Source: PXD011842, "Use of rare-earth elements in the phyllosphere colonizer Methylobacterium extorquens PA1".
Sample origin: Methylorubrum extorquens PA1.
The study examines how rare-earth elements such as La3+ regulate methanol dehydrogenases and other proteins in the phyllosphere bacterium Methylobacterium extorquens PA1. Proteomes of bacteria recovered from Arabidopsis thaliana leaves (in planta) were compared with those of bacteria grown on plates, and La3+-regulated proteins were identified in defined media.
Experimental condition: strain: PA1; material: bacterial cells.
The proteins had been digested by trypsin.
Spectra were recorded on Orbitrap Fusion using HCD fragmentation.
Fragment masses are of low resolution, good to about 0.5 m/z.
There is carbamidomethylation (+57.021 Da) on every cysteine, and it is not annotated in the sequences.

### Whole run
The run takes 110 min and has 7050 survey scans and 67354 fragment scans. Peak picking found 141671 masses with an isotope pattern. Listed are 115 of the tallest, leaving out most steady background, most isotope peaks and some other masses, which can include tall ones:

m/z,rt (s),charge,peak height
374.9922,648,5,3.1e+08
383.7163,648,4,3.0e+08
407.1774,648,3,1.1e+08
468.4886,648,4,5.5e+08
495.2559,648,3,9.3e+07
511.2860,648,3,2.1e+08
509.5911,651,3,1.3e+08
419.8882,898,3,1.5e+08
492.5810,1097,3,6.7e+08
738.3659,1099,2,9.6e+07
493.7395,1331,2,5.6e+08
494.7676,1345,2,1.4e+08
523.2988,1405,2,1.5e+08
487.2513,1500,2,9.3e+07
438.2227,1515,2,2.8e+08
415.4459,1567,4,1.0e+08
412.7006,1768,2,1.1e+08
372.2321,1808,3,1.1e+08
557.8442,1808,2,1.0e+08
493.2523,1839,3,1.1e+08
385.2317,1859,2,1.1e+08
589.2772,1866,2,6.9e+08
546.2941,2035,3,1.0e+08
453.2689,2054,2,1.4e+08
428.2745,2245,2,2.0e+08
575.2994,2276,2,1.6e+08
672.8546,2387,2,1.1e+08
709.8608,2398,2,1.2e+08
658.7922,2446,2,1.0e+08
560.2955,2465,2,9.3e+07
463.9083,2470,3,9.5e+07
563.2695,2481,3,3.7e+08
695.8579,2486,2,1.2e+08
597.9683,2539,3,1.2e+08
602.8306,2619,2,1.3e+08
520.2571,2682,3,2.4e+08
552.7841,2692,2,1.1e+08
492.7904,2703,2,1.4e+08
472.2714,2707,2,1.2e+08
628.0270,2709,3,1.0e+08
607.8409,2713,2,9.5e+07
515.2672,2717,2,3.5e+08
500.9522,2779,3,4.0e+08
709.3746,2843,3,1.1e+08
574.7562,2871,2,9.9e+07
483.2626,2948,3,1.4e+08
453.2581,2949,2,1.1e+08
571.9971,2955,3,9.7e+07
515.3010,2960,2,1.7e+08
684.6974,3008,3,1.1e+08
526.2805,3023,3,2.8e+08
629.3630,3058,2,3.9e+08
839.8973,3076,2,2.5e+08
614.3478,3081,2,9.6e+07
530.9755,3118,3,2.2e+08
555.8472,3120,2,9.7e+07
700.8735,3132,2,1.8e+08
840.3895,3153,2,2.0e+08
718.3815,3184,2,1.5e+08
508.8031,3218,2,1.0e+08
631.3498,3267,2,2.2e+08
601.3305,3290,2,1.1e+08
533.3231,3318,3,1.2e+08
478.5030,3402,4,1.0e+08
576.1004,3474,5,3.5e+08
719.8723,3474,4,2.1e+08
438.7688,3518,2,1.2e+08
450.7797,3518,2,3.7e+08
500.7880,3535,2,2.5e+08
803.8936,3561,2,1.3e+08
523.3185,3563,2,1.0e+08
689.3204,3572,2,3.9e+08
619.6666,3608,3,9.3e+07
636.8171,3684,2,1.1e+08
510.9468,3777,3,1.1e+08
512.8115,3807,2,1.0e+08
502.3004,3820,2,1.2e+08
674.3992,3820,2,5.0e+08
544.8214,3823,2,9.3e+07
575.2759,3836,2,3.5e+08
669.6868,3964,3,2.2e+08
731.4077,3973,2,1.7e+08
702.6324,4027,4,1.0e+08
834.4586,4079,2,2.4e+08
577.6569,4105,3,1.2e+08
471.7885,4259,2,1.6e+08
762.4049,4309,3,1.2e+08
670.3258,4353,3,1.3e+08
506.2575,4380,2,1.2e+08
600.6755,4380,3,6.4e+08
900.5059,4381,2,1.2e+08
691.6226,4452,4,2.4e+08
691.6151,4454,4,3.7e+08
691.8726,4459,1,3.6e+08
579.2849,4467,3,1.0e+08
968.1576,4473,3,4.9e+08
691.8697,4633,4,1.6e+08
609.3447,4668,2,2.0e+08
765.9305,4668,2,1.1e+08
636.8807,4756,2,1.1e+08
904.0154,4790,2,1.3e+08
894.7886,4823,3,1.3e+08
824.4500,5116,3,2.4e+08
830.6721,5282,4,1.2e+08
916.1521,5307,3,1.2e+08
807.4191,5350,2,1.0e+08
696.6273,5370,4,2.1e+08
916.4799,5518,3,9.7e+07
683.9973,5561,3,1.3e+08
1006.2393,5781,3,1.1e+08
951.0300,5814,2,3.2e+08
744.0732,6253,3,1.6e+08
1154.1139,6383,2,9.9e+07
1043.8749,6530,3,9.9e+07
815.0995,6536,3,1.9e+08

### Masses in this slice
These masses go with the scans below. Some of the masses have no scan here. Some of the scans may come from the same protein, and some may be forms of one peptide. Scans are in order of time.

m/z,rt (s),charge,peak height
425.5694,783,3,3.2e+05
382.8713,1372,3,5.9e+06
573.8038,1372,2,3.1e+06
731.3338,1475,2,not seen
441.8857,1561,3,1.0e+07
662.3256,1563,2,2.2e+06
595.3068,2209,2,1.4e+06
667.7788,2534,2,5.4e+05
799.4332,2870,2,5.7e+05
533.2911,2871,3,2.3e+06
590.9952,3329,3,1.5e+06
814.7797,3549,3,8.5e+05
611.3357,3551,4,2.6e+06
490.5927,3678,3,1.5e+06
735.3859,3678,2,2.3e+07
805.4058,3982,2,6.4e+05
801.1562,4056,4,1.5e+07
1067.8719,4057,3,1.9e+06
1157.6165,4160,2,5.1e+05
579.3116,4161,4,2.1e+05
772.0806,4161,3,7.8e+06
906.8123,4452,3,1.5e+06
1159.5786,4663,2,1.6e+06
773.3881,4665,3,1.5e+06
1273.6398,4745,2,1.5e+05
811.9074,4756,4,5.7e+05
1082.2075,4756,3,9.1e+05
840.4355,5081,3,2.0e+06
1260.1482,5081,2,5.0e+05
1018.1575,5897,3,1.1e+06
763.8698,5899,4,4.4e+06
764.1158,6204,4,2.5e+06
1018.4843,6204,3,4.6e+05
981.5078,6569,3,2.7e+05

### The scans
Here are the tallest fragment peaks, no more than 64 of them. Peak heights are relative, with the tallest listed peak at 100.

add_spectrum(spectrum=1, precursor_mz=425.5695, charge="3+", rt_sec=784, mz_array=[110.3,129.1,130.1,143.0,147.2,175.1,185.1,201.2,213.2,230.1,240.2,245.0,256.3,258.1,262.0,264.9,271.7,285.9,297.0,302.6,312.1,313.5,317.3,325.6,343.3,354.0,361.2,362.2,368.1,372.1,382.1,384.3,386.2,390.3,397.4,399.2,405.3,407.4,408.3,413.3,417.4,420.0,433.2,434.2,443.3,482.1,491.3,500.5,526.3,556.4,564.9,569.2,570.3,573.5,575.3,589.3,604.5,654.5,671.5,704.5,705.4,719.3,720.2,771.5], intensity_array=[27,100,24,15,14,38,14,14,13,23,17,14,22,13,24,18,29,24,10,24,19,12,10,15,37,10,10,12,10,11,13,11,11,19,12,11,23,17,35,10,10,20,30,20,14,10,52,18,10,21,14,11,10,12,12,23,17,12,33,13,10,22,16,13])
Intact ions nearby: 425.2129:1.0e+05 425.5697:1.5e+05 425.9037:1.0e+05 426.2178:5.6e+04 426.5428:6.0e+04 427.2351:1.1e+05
Sequence: KEQGIDLTKDK, probability 0.99
From: Chaperone protein DnaK (dnaK, A9W6R7, Methylorubrum extorquens)
Fragment matches:
| m/z | ion |
|---|---|
| 147.2 | y1 |
| 262.0 | y2 |
| 390.3 | y3 |
| 491.3 | y4 |
| 604.5 | y5 |
| 302.6 | y5++ |
| 719.3 | y6 |
| 258.1 | b2 |
| 386.2 | b3 |
| 556.4 | b5 |
| 671.5 | b6 |
| 129.1 | y1-H2O |
| 230.1 | a2 |
| 443.3 | b4 or b8++ |
| 564.9 | b10++ or y10-H2O++ |

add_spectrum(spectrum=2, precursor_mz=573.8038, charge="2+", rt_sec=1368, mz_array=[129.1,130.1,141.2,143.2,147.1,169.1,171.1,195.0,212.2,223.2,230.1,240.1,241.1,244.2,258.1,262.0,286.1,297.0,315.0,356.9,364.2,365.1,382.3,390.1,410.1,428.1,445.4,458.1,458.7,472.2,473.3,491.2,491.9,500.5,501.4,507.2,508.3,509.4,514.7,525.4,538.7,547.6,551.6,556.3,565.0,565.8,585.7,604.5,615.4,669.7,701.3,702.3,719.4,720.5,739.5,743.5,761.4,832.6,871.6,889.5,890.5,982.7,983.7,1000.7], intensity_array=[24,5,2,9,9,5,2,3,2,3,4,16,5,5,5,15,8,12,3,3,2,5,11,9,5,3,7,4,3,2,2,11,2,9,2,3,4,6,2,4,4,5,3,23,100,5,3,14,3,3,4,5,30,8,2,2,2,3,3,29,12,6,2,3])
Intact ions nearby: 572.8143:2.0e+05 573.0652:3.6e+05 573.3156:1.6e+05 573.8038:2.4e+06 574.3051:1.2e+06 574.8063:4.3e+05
Compared with scan 1, the neutral mass is about 128.09 Da lighter. Recurring here: scan 1's y1, y2, y3, y4, y5 and y6. Moved by the same mass: scan 1's b3 to 258.1 (b2 here), b5 to 428.1 (b4 here).
Sequence: EQGIDLTKDK, probability 0.99
From: Chaperone protein DnaK (dnaK, A9W6R7, Methylorubrum extorquens)
Fragment matches:
| m/z | ion |
|---|---|
| 147.1 | y1 |
| 262.0 | y2 |
| 390.1 | y3 |
| 491.2 | y4 |
| 604.5 | y5 |
| 719.4 | y6 |
| 889.5 | y8 |
| 258.1 | b2 |
| 315.0 | b3 |
| 428.1 | b4 |
| 129.1 | y1-H2O |
| 244.2 | y2-H2O |
| 701.3 | y6-H2O |
| 702.3 | y6-NH3 |
| 871.6 | y8-H2O |
| 240.1 | b2-H2O |
| 297.0 | b3-H2O |
| 410.1 | b4-H2O |
| 230.1 | a2 |
| 565.0 | prec-H2O++ |
| 720.5 | y6 isotope |
| 890.5 | y8 isotope |

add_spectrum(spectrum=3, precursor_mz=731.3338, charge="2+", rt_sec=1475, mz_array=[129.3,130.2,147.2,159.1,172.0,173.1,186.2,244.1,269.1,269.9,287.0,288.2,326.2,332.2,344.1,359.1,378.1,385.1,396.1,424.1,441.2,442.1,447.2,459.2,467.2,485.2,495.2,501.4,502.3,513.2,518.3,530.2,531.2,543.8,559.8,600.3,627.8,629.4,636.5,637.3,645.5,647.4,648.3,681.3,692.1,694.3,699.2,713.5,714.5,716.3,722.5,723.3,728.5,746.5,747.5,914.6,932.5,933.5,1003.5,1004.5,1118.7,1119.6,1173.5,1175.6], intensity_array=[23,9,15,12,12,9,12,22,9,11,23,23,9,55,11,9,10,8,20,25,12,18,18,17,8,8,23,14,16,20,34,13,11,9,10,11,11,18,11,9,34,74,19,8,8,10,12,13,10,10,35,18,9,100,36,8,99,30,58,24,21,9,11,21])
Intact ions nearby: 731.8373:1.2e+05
Sequence: GDNGDAWVEADGKK, probability 0.99
From: Chaperone protein DnaK (dnaK, A9W6R7, Methylorubrum extorquens)
Fragment matches:
| m/z | ion |
|---|---|
| 147.2 | y1 |
| 332.2 | y3 |
| 447.2 | y4 |
| 518.3 | y5 |
| 647.4 | y6 |
| 746.5 | y7 |
| 932.5 | y8 |
| 1003.5 | y9 |
| 1118.7 | y10 |
| 559.8 | y10++ |
| 1175.6 | y11 |
| 645.5 | y12++ |
| 173.1 | b2 |
| 287.0 | b3 |
| 344.1 | b4 |
| 459.2 | b5 |
| 530.2 | b6 |
| 716.3 | b7 |
| 629.4 | y6-H2O |
| 269.1 | b3-H2O |
| 326.2 | b4-H2O |
| 441.2 | b5-H2O |
| 442.1 | b5-NH3 |
| 513.2 | b6-NH3 |
| 699.2 | b7-NH3 |
| 502.3 | y9++ or a6 |
| 722.5 | prec-H2O++ |
| 159.1 | W immonium |
| 648.3 | y6 isotope |
| 747.5 | y7 isotope |
| 933.5 | y8 isotope |
| 1004.5 | y9 isotope |
| 1119.6 | y10 isotope |

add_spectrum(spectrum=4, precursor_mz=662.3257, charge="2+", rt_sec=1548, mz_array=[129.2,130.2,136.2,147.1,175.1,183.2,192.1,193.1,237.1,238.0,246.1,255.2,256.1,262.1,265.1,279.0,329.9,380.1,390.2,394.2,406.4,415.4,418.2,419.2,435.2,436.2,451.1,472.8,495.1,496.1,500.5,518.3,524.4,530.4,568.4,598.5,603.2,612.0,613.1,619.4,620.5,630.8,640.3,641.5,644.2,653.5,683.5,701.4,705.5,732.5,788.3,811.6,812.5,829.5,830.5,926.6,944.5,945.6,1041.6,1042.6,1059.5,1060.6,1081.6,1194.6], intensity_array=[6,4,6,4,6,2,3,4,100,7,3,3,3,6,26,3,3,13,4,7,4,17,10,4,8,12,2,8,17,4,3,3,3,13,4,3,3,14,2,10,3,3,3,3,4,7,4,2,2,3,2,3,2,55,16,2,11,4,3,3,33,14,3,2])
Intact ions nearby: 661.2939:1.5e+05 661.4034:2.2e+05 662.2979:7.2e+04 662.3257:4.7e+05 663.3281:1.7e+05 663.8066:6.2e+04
Sequence: TYDDPLTQKDK, probability 0.99
From: Chaperone protein DnaK (dnaK, A9W6R7, Methylorubrum extorquens)
Fragment matches:
| m/z | ion |
|---|---|
| 147.1 | y1 |
| 262.1 | y2 |
| 390.2 | y3 |
| 518.3 | y4 |
| 619.4 | y5 |
| 732.5 | y6 |
| 829.5 | y7 |
| 415.4 | y7++ |
| 944.5 | y8 |
| 472.8 | y8++ |
| 1059.5 | y9 |
| 530.4 | y9++ |
| 612.0 | y10++ |
| 265.1 | b2 |
| 380.1 | b3 |
| 495.1 | b4 |
| 129.2 | y1-H2O |
| 926.6 | y8-H2O |
| 1042.6 | y9-NH3 |
| 788.3 | b7-H2O |
| 237.1 | a2 |
| 653.5 | prec-H2O++ |
| 136.2 | Y immonium |
| 496.1 | b4 isotope |
| 620.5 | y5 isotope |
| 830.5 | y7 isotope |
| 945.6 | y8 isotope |
| 1060.6 | y9 isotope |

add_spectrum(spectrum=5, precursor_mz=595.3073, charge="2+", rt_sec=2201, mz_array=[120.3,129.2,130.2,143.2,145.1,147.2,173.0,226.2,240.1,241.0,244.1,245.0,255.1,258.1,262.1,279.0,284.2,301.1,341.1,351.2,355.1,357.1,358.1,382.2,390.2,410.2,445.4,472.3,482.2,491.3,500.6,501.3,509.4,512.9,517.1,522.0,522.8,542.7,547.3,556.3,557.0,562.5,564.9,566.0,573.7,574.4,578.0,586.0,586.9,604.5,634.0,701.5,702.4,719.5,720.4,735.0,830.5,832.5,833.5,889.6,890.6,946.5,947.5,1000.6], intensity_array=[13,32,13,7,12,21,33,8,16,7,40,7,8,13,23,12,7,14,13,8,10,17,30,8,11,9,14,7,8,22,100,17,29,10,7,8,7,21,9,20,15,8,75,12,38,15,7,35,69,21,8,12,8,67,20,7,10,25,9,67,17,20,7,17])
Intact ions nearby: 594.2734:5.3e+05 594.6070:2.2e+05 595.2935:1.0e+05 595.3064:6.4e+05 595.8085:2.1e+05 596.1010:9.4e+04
Relative to scan 2, the neutral mass is about 43.01 Da heavier. Recurring here: scan 2's y1, y2, y3, y4, y5, y6 and y8. Moved by the same mass: that scan's b2 to 301.1, b3 to 358.1.
Sequence: [Carbamyl]-EQGIDLTKDK, probability 0.90
From: Chaperone protein DnaK (dnaK, A9W6R7, Methylorubrum extorquens)
Fragment matches:
| m/z | ion |
|---|---|
| 147.2 | y1 |
| 262.1 | y2 |
| 390.2 | y3 |
| 491.3 | y4 |
| 604.5 | y5 |
| 719.5 | y6 |
| 832.5 | y7 |
| 889.6 | y8 |
| 445.4 | y8++ |
| 509.4 | y9++ |
| 173.0 | b1 |
| 301.1 | b2 |
| 358.1 | b3 |
| 129.2 | y1-H2O |
| 701.5 | y6-H2O |
| 351.2 | y6-H2O++ |
| 1000.6 | y9-NH3 |
| 284.2 | b2-NH3 |
| 341.1 | b3-NH3 |
| 145.1 | a1 |
| 720.4 | y6 isotope |
| 833.5 | y7 isotope |
| 890.6 | y8 isotope |

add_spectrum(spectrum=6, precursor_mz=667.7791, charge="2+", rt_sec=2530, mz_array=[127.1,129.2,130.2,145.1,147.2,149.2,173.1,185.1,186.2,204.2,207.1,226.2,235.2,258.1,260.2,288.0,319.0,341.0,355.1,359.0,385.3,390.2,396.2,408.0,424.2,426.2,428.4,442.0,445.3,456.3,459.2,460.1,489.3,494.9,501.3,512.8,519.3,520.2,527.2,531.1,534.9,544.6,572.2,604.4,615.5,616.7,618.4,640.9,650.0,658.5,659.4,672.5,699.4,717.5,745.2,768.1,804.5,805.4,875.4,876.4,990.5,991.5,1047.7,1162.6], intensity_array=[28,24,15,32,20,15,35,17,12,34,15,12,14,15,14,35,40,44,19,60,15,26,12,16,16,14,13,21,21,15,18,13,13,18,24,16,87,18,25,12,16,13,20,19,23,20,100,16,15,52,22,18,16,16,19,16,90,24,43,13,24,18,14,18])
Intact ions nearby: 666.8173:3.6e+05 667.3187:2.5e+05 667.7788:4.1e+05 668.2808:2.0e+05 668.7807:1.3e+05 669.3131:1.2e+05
Sequence: GDN[Deamidated]GDAWVEADGK, probability 0.99
From: Chaperone protein DnaK (dnaK, A9W6R7, Methylorubrum extorquens)
Fragment matches:
| m/z | ion |
|---|---|
| 147.2 | y1 |
| 204.2 | y2 |
| 319.0 | y3 |
| 390.2 | y4 |
| 519.3 | y5 |
| 618.4 | y6 |
| 804.5 | y7 |
| 875.4 | y8 |
| 990.5 | y9 |
| 1162.6 | y11 |
| 173.1 | b2 |
| 288.0 | b3 |
| 460.1 | b5 |
| 531.1 | b6 |
| 129.2 | y1-H2O |
| 699.4 | b7-H2O |
| 145.1 | a2 |
| 658.5 | prec-H2O++ |
| 520.2 | y5 isotope |
| 805.4 | y7 isotope |
| 876.4 | y8 isotope |
| 991.5 | y9 isotope |

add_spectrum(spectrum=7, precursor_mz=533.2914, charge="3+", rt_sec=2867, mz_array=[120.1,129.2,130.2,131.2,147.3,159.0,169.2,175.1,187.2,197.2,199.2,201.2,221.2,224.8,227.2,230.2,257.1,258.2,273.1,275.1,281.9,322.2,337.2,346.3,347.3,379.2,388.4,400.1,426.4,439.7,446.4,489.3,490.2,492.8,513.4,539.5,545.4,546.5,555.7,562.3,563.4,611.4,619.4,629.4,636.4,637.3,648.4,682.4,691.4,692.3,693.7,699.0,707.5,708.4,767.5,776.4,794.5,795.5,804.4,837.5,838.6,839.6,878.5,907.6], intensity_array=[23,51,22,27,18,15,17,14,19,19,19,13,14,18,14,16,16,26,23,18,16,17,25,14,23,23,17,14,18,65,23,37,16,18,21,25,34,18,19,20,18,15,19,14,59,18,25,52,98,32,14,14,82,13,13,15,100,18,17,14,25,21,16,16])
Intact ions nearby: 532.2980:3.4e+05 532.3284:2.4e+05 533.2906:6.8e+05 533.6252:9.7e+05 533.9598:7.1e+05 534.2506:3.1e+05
Sequence: KYSPSQISAFTLQK, probability 0.99
From: Chaperone protein DnaK (dnaK, A9W6R7, Methylorubrum extorquens)
Fragment matches:
| m/z | ion |
|---|---|
| 388.4 | y3 |
| 489.3 | y4 |
| 636.4 | y5 |
| 707.5 | y6 |
| 794.5 | y7 |
| 907.6 | y8 |
| 562.3 | y10++ |
| 379.2 | b3 |
| 691.4 | b6 |
| 346.3 | b6++ |
| 804.4 | b7 |
| 446.4 | b8++ |
| 129.2 | y1-H2O |
| 258.2 | y2-NH3 |
| 619.4 | y5-NH3 |
| 545.4 | b5-H2O |
| 275.1 | y2 or b2-NH3 |
| 120.1 | F immonium |
| 490.2 | y4 isotope |
| 637.3 | y5 isotope |
| 692.3 | b6 isotope |
| 708.4 | y6 isotope |
| 795.5 | y7 isotope |

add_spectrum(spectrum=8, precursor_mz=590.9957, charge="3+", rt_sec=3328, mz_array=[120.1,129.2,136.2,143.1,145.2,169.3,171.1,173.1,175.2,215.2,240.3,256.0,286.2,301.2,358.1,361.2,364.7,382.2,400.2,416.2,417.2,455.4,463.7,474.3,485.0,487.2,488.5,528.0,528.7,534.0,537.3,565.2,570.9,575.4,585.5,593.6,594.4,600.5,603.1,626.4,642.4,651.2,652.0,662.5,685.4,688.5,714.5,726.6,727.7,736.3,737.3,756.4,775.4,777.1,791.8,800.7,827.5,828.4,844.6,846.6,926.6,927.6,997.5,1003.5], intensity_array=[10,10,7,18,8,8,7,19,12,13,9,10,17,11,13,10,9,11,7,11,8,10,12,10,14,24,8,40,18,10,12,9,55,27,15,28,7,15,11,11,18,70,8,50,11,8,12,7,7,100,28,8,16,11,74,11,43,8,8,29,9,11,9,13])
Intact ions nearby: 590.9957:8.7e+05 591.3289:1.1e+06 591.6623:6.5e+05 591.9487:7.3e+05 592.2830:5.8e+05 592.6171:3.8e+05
Compared with scan 5, this peptide measures about 581.37 Da heavier. The peaks in common include that scan's b1, b2 and b3. Moved by the same mass, divided by the ion's charge: that scan's y8++ to 736.3 (y13++ here).
Sequence: [Carbamyl]-EQGIDLTKDKLALQR, probability 0.90
From: Chaperone protein DnaK (dnaK, A9W6R7, Methylorubrum extorquens)
Fragment matches:
| m/z | ion |
|---|---|
| 175.2 | y1 |
| 416.2 | y3 |
| 487.2 | y4 |
| 600.5 | y5 |
| 593.6 | y10++ |
| 651.2 | y11++ |
| 736.3 | y13++ |
| 534.0 | y14+++ |
| 173.1 | b1 |
| 301.2 | b2 |
| 358.1 | b3 |
| 286.2 | y2-NH3 |
| 528.0 | y9-H2O++ or y14-H2O+++ |

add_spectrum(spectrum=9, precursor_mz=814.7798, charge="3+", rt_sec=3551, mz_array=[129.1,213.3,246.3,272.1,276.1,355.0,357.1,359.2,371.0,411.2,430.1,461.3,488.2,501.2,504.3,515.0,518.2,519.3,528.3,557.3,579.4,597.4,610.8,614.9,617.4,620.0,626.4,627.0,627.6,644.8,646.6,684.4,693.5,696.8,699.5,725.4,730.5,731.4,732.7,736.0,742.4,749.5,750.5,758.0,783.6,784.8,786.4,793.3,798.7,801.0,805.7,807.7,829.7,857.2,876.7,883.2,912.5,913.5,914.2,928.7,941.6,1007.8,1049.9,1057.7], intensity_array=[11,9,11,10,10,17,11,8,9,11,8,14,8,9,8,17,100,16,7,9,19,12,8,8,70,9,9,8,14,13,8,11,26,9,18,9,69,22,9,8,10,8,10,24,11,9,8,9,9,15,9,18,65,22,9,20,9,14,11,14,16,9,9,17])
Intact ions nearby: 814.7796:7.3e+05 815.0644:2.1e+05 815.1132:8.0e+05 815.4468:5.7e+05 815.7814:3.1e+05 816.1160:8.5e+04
Sequence: KALKDAGVSASEIDEVVLVGGQTR, probability 0.99
From: Chaperone protein DnaK (dnaK, A9W6R7, Methylorubrum extorquens)
Fragment matches:
| m/z | ion |
|---|---|
| 276.1 | y2 |
| 461.3 | y4 |
| 518.2 | y5 |
| 617.4 | y6 |
| 730.5 | y7 |
| 829.7 | y8 |
| 928.7 | y9 |
| 1057.7 | y10 |
| 783.6 | b8 |
| 941.6 | b10 |
| 515.0 | b11++ |
| 579.4 | b12++ |
| 693.5 | b14++ |
| 758.0 | b15++ |
| 807.7 | b16++ |
| 857.2 | b17++ |
| 913.5 | b18++ |
| 627.0 | b13-H2O++ |
| 798.7 | b16-H2O++ |
| 528.3 | a5 |
| 684.4 | b7 or b14-H2O++ |
| 519.3 | y5 isotope |
| 731.4 | y7 isotope |

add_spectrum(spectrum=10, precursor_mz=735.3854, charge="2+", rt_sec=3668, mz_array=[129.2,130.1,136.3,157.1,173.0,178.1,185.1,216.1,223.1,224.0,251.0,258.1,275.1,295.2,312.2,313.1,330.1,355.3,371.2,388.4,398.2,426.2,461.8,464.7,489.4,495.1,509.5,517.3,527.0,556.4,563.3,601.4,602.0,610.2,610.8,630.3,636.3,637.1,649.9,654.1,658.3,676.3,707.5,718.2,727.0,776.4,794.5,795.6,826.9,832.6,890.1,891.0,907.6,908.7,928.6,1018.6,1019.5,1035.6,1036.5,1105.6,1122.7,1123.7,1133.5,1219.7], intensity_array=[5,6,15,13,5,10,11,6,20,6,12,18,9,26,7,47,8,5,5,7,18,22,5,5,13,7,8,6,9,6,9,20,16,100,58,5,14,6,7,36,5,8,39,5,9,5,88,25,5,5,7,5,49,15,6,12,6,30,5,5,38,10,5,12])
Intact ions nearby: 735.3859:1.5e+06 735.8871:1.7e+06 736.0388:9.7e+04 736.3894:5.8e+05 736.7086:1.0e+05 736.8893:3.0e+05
Compared with scan 7, the neutral mass is about 128.10 Da lighter. The peaks in common include that scan's y3, y4, y5, y6, y7 and y8. Shifted by that mass: that scan's b3 to 251.0 (b2 here), b6 to 563.3 (b5 here), b7 to 676.3 (b6 here).
Sequence: YSPSQISAFTLQK, probability 0.99
From: Chaperone protein DnaK (dnaK, A9W6R7, Methylorubrum extorquens)
Fragment matches:
| m/z | ion |
|---|---|
| 275.1 | y2 |
| 388.4 | y3 |
| 489.4 | y4 |
| 636.3 | y5 |
| 707.5 | y6 |
| 794.5 | y7 |
| 907.6 | y8 |
| 1035.6 | y9 |
| 1122.7 | y10 |
| 1219.7 | y11 |
| 610.2 | y11++ |
| 654.1 | y12++ |
| 251.0 | b2 |
| 563.3 | b5 |
| 676.3 | b6 |
| 129.2 | y1-H2O |
| 130.1 | y1-NH3 |
| 258.1 | y2-NH3 |
| 776.4 | y7-H2O |
| 1018.6 | y9-NH3 |
| 509.5 | y9-H2O++ |
| 1105.6 | y10-NH3 |
| 601.4 | y11-H2O++ |
| 330.1 | b3-H2O |
| 658.3 | b6-H2O |
| 223.1 | a2 |
| 795.6 | y7 isotope |
| 908.7 | y8 isotope |
| 1019.5 | y9-NH3 isotope |
| 1036.5 | y9 isotope |
| 1123.7 | y10 isotope |

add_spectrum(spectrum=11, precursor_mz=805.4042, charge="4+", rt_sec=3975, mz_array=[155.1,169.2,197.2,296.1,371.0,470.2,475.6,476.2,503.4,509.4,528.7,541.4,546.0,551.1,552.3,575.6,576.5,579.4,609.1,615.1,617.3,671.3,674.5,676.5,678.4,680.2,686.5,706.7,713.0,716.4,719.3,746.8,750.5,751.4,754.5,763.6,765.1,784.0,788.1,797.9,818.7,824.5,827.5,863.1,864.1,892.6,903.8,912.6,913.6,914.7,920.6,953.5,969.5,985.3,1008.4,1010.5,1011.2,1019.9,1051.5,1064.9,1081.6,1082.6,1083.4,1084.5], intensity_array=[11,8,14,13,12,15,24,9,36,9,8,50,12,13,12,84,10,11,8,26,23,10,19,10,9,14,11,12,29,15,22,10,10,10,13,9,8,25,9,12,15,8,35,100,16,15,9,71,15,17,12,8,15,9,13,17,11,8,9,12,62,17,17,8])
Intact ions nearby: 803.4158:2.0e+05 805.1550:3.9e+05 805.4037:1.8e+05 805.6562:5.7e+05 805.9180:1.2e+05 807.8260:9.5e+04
Sequence: M[Oxidation]KETAESHLGQPVTQAVITVPAYFNDAQR as its M+1 isotope, probability 0.85
From: Chaperone protein DnaK (dnaK, A9W6R7, Methylorubrum extorquens)
Fragment matches:
| m/z | ion |
|---|---|
| 750.5 | y6 |
| 1081.6 | y9 |
| 541.4 | y9++ |
| 763.6 | b14++ |
| 827.5 | b15++ |
| 863.1 | b16++ |
| 575.6 | b16+++ |
| 912.6 | b17++ |
| 609.1 | b17+++ |
| 969.5 | b18++ |
| 1019.9 | b19++ |
| 1083.4 | b10-NH3 |
| 754.5 | b14-H2O++ |
| 1082.6 | y9 isotope |
| 1084.5 | b10-NH3 isotope |

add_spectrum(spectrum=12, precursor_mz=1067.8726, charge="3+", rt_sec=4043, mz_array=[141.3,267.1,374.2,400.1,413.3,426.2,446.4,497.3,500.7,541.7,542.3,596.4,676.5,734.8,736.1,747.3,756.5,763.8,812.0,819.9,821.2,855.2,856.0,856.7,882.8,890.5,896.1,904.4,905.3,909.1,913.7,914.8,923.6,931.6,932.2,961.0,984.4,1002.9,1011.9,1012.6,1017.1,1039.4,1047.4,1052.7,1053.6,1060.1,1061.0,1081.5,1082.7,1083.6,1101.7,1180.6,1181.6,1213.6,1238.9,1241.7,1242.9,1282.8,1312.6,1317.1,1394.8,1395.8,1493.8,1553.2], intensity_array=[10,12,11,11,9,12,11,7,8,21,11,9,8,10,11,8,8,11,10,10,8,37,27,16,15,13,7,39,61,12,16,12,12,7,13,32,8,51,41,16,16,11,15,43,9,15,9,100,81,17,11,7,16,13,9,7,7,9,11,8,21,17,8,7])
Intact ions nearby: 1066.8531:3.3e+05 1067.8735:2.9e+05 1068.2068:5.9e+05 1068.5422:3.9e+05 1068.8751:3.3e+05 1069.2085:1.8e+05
Sequence: MKETAESHLGQPVTQAVITVPAYFNDAQR, probability 0.90
From: Chaperone protein DnaK (dnaK, A9W6R7, Methylorubrum extorquens)
Fragment matches:
| m/z | ion |
|---|---|
| 374.2 | y3 |
| 913.7 | y7 |
| 984.4 | y8 |
| 1081.5 | y9 |
| 541.7 | y9++ |
| 1180.6 | y10 |
| 1394.8 | y12 |
| 1493.8 | y13 |
| 1213.6 | y22++ |
| 819.9 | b15++ |
| 855.2 | b16++ |
| 904.4 | b17++ |
| 961.0 | b18++ |
| 1011.9 | b19++ |
| 1002.9 | b19-H2O++ |
| 914.8 | y7 isotope |
| 1082.7 | y9 isotope |
| 1395.8 | y12 isotope |

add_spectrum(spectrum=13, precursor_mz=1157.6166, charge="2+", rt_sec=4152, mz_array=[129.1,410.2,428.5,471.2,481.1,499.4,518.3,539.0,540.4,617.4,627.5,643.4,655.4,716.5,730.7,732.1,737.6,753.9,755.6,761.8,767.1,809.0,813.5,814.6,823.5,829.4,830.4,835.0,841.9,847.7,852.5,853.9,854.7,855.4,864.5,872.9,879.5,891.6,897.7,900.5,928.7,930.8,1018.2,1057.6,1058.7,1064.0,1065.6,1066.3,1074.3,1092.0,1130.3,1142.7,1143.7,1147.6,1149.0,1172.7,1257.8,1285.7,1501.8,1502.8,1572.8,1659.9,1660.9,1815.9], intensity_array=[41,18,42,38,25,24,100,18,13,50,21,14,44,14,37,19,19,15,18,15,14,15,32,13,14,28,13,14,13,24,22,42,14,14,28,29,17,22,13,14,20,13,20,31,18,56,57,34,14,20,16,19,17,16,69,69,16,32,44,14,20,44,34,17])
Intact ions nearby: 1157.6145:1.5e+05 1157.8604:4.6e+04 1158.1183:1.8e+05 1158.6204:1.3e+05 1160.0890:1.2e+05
Against scan 9, this peptide measures about 128.10 Da lighter. Recurring here: that scan's y5, y6, y8, y9 and y10. Shifted by that mass: scan 9's b8 to 655.4 (b7 here), b10 to 813.5 (b9 here).
Sequence: ALKDAGVSASEIDEVVLVGGQTR, probability 0.99
From: Chaperone protein DnaK (dnaK, A9W6R7, Methylorubrum extorquens)
Fragment matches:
| m/z | ion |
|---|---|
| 518.3 | y5 |
| 617.4 | y6 |
| 829.4 | y8 |
| 928.7 | y9 |
| 1057.6 | y10 |
| 1172.7 | y11 |
| 1285.7 | y12 |
| 643.4 | y12++ |
| 1501.8 | y14 |
| 1572.8 | y15 |
| 1659.9 | y16 |
| 1815.9 | y18 |
| 1065.6 | y21++ |
| 499.4 | b5 |
| 655.4 | b7 |
| 813.5 | b9 |
| 900.5 | b10 |
| 1142.7 | b12 |
| 1257.8 | b13 |
| 410.2 | b4-H2O |
| 627.5 | a7 |
| 1149.0 | prec-H2O++ |
| 814.6 | b9 isotope |
| 1058.7 | y10 isotope |
| 1143.7 | b12 isotope |
| 1502.8 | y14 isotope |
| 1660.9 | y16 isotope |

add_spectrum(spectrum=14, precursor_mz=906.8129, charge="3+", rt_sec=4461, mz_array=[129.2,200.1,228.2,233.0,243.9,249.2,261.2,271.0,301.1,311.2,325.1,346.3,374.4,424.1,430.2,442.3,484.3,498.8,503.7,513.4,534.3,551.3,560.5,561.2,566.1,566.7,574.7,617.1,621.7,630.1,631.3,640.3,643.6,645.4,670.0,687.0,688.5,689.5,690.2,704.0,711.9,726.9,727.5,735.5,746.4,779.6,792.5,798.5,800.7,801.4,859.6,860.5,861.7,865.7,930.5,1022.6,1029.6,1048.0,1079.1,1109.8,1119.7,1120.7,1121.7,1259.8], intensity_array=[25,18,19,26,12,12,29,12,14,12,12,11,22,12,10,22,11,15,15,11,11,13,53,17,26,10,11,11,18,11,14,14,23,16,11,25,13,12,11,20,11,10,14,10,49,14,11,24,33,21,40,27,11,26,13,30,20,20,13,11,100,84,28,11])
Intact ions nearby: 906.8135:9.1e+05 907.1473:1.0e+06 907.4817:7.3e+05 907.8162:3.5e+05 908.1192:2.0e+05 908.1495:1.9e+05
Sequence: AKIELSSATQTEINLPYITADASGPK, probability 0.99
From: Chaperone protein DnaK (dnaK, A9W6R7, Methylorubrum extorquens)
Fragment matches:
| m/z | ion |
|---|---|
| 301.1 | y3 |
| 645.4 | y7 |
| 746.4 | y8 |
| 859.6 | y9 |
| 1022.6 | y10 |
| 1119.7 | y11 |
| 560.5 | y11++ |
| 617.1 | y12++ |
| 200.1 | b2 |
| 1029.6 | b10 |
| 566.1 | b11++ |
| 1259.8 | b12 |
| 687.0 | b13++ |
| 930.5 | b17++ |
| 129.2 | y1-H2O |
| 442.3 | b4 or y5-NH3 |
| 800.7 | b15++ or b8 |
| 860.5 | y9 isotope |
| 1120.7 | y11 isotope |

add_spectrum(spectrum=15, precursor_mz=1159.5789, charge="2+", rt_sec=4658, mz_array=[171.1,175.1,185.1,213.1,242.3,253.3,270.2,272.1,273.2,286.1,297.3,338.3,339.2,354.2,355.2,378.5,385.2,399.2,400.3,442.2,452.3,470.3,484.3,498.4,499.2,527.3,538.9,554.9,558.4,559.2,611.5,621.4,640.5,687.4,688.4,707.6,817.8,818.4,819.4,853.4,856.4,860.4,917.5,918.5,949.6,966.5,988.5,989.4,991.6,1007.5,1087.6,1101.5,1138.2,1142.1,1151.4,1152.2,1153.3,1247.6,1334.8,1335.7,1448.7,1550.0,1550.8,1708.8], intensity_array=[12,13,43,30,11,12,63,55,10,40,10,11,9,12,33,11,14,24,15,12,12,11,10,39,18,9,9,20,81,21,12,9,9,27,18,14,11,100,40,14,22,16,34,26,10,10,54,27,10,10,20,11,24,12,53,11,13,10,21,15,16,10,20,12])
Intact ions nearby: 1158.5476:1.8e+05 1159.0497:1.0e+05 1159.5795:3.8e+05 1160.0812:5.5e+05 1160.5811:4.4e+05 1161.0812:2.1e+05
Sequence: VIGIDLGTTNSCVAVMEGTQPR, probability 0.99
From: Chaperone protein DnaK (dnaK, A9W6R7, Methylorubrum extorquens)
Fragment matches:
| m/z | ion |
|---|---|
| 175.1 | y1 |
| 272.1 | y2 |
| 400.3 | y3 |
| 558.4 | y5 |
| 687.4 | y6 |
| 818.4 | y7 |
| 917.5 | y8 |
| 988.5 | y9 |
| 1087.6 | y10 |
| 1247.6 | y11 |
| 1334.8 | y12 |
| 1448.7 | y13 |
| 213.1 | b2 |
| 270.2 | b3 |
| 498.4 | b5 |
| 611.5 | b6 |
| 484.3 | y4-NH3 |
| 185.1 | a2 |
| 242.3 | a3 |
| 470.3 | a5 |
| 640.5 | a7 |
| 559.2 | y5 isotope |
| 819.4 | y7 isotope |
| 989.4 | y9 isotope |
| 1335.7 | y12 isotope |

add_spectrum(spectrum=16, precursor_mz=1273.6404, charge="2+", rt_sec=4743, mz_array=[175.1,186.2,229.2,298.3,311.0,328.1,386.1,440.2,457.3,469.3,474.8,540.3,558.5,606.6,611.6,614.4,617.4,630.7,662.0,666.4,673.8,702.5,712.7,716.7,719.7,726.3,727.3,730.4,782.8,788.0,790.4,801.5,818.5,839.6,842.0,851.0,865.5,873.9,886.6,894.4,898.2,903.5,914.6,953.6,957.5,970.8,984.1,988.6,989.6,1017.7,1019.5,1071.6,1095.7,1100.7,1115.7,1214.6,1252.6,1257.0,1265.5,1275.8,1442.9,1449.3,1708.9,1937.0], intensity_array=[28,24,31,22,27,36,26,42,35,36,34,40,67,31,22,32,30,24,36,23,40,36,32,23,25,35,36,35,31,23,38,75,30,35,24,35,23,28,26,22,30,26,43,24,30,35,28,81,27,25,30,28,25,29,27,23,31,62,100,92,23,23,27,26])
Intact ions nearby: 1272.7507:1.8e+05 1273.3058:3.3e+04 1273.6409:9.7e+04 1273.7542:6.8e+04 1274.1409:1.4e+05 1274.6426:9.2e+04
Sequence: unidentified

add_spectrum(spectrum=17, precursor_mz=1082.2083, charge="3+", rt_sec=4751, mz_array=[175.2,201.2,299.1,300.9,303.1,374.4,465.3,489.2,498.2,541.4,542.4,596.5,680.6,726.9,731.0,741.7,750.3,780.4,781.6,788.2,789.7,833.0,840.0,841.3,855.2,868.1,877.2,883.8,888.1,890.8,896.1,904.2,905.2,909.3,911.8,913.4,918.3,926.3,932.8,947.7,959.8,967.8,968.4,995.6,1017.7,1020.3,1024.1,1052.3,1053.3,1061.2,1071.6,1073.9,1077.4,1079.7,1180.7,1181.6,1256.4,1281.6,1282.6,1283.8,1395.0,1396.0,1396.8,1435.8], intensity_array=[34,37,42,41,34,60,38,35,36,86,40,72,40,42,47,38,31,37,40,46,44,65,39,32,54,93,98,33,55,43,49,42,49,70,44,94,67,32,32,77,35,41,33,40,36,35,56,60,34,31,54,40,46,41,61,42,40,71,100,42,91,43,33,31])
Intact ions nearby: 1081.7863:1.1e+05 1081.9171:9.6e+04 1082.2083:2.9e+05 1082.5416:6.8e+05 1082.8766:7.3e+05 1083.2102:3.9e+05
Sequence: unknown

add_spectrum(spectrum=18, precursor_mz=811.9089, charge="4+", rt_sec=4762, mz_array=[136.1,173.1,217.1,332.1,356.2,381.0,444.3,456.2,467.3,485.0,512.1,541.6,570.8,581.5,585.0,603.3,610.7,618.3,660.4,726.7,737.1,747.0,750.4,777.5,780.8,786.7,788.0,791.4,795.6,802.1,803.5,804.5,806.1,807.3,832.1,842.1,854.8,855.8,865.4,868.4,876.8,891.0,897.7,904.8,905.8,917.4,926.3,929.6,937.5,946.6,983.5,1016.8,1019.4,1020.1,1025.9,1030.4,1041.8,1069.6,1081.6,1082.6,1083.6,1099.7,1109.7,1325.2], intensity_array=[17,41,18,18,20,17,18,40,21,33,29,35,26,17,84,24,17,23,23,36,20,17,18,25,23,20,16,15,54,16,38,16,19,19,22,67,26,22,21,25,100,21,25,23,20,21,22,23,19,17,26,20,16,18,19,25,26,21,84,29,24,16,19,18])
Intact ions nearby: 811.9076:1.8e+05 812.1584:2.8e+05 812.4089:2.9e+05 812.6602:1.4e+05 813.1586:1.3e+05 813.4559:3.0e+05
Sequence: no reliable match

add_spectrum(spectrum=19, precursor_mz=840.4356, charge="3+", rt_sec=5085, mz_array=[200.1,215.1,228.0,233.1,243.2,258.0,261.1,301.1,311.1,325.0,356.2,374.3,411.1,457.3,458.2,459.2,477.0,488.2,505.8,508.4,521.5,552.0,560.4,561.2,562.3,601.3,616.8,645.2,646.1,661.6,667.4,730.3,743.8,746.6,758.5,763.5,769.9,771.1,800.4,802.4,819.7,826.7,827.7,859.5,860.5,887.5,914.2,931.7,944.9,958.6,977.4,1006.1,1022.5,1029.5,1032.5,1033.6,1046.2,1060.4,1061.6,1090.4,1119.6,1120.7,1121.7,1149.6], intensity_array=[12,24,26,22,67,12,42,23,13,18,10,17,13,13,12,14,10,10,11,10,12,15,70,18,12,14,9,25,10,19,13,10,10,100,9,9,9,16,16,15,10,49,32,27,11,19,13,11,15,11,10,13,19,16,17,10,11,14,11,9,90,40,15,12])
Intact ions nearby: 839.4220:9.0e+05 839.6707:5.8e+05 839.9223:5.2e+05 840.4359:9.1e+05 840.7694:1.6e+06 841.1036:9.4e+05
Relative to scan 14, this peptide measures about 199.13 Da lighter. Shared peaks include that scan's y8, y9, y10, y11, y11++ and y12++.
Sequence: IELSSATQTEINLPYITADASGPK, probability 0.99
From: Chaperone protein DnaK (dnaK, A9W6R7, Methylorubrum extorquens)
Fragment matches:
| m/z | ion |
|---|---|
| 459.2 | y5 |
| 746.6 | y8 |
| 859.5 | y9 |
| 1022.5 | y10 |
| 1119.6 | y11 |
| 560.4 | y11++ |
| 616.8 | y12++ |
| 243.2 | b2 |
| 356.2 | b3 |
| 601.3 | b6 |
| 887.5 | b16++ |
| 215.1 | a2 |
| 1032.5 | a10 |
| 860.5 | y9 isotope |
| 1120.7 | y11 isotope |

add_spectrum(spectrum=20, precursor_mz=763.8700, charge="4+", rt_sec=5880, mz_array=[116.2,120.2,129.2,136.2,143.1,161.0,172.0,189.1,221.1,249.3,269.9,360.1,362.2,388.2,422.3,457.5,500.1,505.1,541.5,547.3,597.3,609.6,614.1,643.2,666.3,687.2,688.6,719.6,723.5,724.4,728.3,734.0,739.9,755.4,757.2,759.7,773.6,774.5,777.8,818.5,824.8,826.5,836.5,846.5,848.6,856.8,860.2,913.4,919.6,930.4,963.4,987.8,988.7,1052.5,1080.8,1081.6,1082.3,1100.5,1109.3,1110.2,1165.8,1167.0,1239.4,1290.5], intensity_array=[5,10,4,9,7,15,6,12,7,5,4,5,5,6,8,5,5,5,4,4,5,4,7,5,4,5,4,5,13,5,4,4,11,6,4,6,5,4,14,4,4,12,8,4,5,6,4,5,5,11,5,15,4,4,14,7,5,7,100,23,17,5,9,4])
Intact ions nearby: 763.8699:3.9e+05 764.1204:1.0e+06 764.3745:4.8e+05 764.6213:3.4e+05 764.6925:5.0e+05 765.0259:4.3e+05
Sequence: STNGDTFLGGEDFDNRVVEYLTAEFKK, probability 0.99
From: Chaperone protein DnaK (dnaK, A9W6R7, Methylorubrum extorquens)
Fragment matches:
| m/z | ion |
|---|---|
| 422.3 | y3 |
| 723.5 | y6 |
| 930.4 | y15++ |
| 987.8 | y16++ |
| 1080.8 | y18++ |
| 739.9 | y19+++ |
| 777.8 | y20+++ |
| 1239.4 | y21++ |
| 826.5 | y21+++ |
| 189.1 | b2 |
| 913.4 | b17++ |
| 161.0 | a2 |
| 1109.3 | y19++ or b20++ |
| 1165.8 | y20++ or b21++ |
| 120.2 | F immonium |
| 136.2 | Y immonium |
| 724.4 | y6 isotope |

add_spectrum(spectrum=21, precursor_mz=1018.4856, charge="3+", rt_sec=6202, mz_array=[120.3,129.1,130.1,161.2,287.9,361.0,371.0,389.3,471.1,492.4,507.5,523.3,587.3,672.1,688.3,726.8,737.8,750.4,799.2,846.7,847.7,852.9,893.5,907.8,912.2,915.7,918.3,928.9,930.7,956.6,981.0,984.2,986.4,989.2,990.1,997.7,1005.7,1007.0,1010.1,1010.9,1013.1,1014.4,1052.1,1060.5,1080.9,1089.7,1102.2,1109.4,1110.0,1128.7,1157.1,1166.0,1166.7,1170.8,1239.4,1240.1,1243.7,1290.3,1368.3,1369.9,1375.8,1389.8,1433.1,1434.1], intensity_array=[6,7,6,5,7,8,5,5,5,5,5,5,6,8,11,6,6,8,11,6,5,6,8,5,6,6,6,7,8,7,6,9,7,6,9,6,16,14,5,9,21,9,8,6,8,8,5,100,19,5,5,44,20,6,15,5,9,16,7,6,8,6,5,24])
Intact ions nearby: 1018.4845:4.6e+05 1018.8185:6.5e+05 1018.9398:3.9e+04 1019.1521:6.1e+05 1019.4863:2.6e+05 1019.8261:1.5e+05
Sequence: STNGDTFLGGEDFDN[Deamidated]RVVEYLTAEFKK, probability 0.40
From: Chaperone protein DnaK (dnaK, A9W6R7, Methylorubrum extorquens), if the peptide is right
Fragment matches:
| m/z | ion |
|---|---|
| 1128.7 | y9 |
| 799.2 | y13++ |
| 930.7 | y15++ |
| 1080.9 | y18++ |
| 1239.4 | y21++ |
| 1290.3 | y22++ |
| 893.5 | b9 |
| 129.1 | y1-H2O |
| 161.2 | a2 |
| 1109.4 | b20++ or y19++ |
| 1166.0 | b21++ or y20++ |
| 120.3 | F immonium |

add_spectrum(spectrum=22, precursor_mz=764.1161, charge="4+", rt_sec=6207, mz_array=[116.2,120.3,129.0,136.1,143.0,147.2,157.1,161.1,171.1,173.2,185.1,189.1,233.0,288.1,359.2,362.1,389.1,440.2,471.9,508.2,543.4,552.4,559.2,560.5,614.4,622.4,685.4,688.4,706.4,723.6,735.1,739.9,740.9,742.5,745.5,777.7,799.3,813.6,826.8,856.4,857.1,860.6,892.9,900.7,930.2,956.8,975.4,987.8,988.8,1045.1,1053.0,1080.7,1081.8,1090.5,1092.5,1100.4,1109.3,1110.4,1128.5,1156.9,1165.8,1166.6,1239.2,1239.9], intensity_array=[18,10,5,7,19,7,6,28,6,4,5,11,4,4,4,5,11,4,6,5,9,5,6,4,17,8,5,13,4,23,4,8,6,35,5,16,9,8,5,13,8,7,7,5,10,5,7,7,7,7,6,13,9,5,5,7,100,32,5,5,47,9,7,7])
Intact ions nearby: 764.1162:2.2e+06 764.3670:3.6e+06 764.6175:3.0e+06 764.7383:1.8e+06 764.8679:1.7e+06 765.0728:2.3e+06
Relative to scan 20, this peptide measures about 0.98 Da heavier. Recurring here: scan 20's b2, y6, y15++, y16++ and y21++.
Sequence: STN[Deamidated]GDTFLGGEDFDNRVVEYLTAEFKK, probability 0.80; STNGDTFLGGEDFDN[Deamidated]RVVEYLTAEFKK, probability 0.05
From: Chaperone protein DnaK (dnaK, A9W6R7, Methylorubrum extorquens)
Fragment matches for the first candidate:
| m/z | ion |
|---|---|
| 147.2 | y1 |
| 622.4 | y5 |
| 723.6 | y6 |
| 799.3 | y13++ |
| 856.4 | y14++ |
| 930.2 | y15++ |
| 987.8 | y16++ |
| 1109.3 | y19++ |
| 1165.8 | y20++ |
| 1239.2 | y21++ |
| 189.1 | b2 |
| 171.1 | b2-H2O |
| 559.2 | b6-H2O |
| 161.1 | a2 |
| 614.4 | y10++ or y15-H2O+++ |
| 777.7 | y20+++ or b15-H2O++ |
| 1080.7 | y18++ or b11 |
| 120.3 | F immonium |
| 136.1 | Y immonium |

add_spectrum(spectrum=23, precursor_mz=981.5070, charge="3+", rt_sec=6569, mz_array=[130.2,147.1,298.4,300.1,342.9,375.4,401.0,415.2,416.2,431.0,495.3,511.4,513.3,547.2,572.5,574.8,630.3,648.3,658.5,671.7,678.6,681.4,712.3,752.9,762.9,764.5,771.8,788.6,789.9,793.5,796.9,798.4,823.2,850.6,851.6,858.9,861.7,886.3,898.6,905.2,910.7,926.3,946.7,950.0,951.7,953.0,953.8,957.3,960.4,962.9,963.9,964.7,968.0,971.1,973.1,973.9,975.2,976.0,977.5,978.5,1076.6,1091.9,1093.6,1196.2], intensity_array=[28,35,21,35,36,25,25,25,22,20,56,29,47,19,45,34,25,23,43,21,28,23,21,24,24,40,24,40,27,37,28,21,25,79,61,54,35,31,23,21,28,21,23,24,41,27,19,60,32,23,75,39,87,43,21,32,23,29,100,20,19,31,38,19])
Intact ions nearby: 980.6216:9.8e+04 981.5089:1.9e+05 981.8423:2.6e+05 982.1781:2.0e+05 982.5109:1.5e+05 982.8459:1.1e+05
Sequence: AGTIAVYDLGGGTFDVSILEIGDGVFEVK, probability 0.90
From: Chaperone protein DnaK (dnaK, A9W6R7, Methylorubrum extorquens)
Fragment matches:
| m/z | ion |
|---|---|
| 147.1 | y1 |
| 375.4 | y3 |
| 678.6 | y6 |
| 793.5 | y7 |
| 850.6 | y8 |
| 547.2 | y10++ |
| 752.9 | y14++ |
| 962.9 | y18++ |
| 1076.6 | y21++ |
| 513.3 | b6 |
| 130.2 | y1-NH3 |
| 495.3 | b6-H2O |

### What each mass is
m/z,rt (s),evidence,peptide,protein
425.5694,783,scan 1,KEQGIDLTKDK,dnaK
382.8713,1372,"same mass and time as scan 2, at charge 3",EQGIDLTKDK,dnaK
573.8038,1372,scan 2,EQGIDLTKDK,dnaK
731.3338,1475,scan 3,GDNGDAWVEADGKK,dnaK
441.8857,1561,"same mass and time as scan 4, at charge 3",TYDDPLTQKDK,dnaK
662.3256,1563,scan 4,TYDDPLTQKDK,dnaK
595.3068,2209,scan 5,[Carbamyl]-EQGIDLTKDK,dnaK
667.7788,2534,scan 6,GDN[Deamidated]GDAWVEADGK,dnaK
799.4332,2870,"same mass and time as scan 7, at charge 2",KYSPSQISAFTLQK,dnaK
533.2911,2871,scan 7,KYSPSQISAFTLQK,dnaK
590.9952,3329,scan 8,[Carbamyl]-EQGIDLTKDKLALQR,dnaK
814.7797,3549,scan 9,KALKDAGVSASEIDEVVLVGGQTR,dnaK
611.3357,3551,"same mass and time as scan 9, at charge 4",KALKDAGVSASEIDEVVLVGGQTR,dnaK
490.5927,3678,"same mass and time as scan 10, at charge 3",YSPSQISAFTLQK,dnaK
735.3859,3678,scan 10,YSPSQISAFTLQK,dnaK
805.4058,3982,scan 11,M[Oxidation]KETAESHLGQPVTQAVITVPAYFNDAQR as its M+1 isotope,dnaK
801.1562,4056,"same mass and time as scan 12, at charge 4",MKETAESHLGQPVTQAVITVPAYFNDAQR,dnaK
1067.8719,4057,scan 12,MKETAESHLGQPVTQAVITVPAYFNDAQR,dnaK
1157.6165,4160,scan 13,ALKDAGVSASEIDEVVLVGGQTR,dnaK
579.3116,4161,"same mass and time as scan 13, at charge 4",ALKDAGVSASEIDEVVLVGGQTR,dnaK
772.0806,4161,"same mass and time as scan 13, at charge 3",ALKDAGVSASEIDEVVLVGGQTR,dnaK
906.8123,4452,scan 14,AKIELSSATQTEINLPYITADASGPK,dnaK
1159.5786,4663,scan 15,VIGIDLGTTNSCVAVMEGTQPR,dnaK
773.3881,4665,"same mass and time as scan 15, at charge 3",VIGIDLGTTNSCVAVMEGTQPR,dnaK
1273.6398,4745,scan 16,no label,-
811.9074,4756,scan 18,no label,-
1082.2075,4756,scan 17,no label,-
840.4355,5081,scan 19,IELSSATQTEINLPYITADASGPK,dnaK
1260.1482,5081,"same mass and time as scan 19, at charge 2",IELSSATQTEINLPYITADASGPK,dnaK
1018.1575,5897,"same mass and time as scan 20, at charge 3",STNGDTFLGGEDFDNRVVEYLTAEFKK,dnaK
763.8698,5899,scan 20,STNGDTFLGGEDFDNRVVEYLTAEFKK,dnaK
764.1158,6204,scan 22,STN[Deamidated]GDTFLGGEDFDNRVVEYLTAEFKK (site uncertain),dnaK
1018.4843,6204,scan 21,STNGDTFLGGEDFDN[Deamidated]RVVEYLTAEFKK (only a guess),"dnaK, if the peptide is right"
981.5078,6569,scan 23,AGTIAVYDLGGGTFDVSILEIGDGVFEVK,dnaK

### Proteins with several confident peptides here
- Scans 1, 2, 3, 4, 5, 6, 7, 8, 9, 10, 11, 12, 13, 14, 15, 19, 20, 22 and 23: 16 peptides of Chaperone protein DnaK (dnaK, A9W6R7, Methylorubrum extorquens). These scans cover residues 4-25, 76-86, 96-151, 186-256, 264-289 and 317-340 of its 639 residues. Scan 21 may belong here too.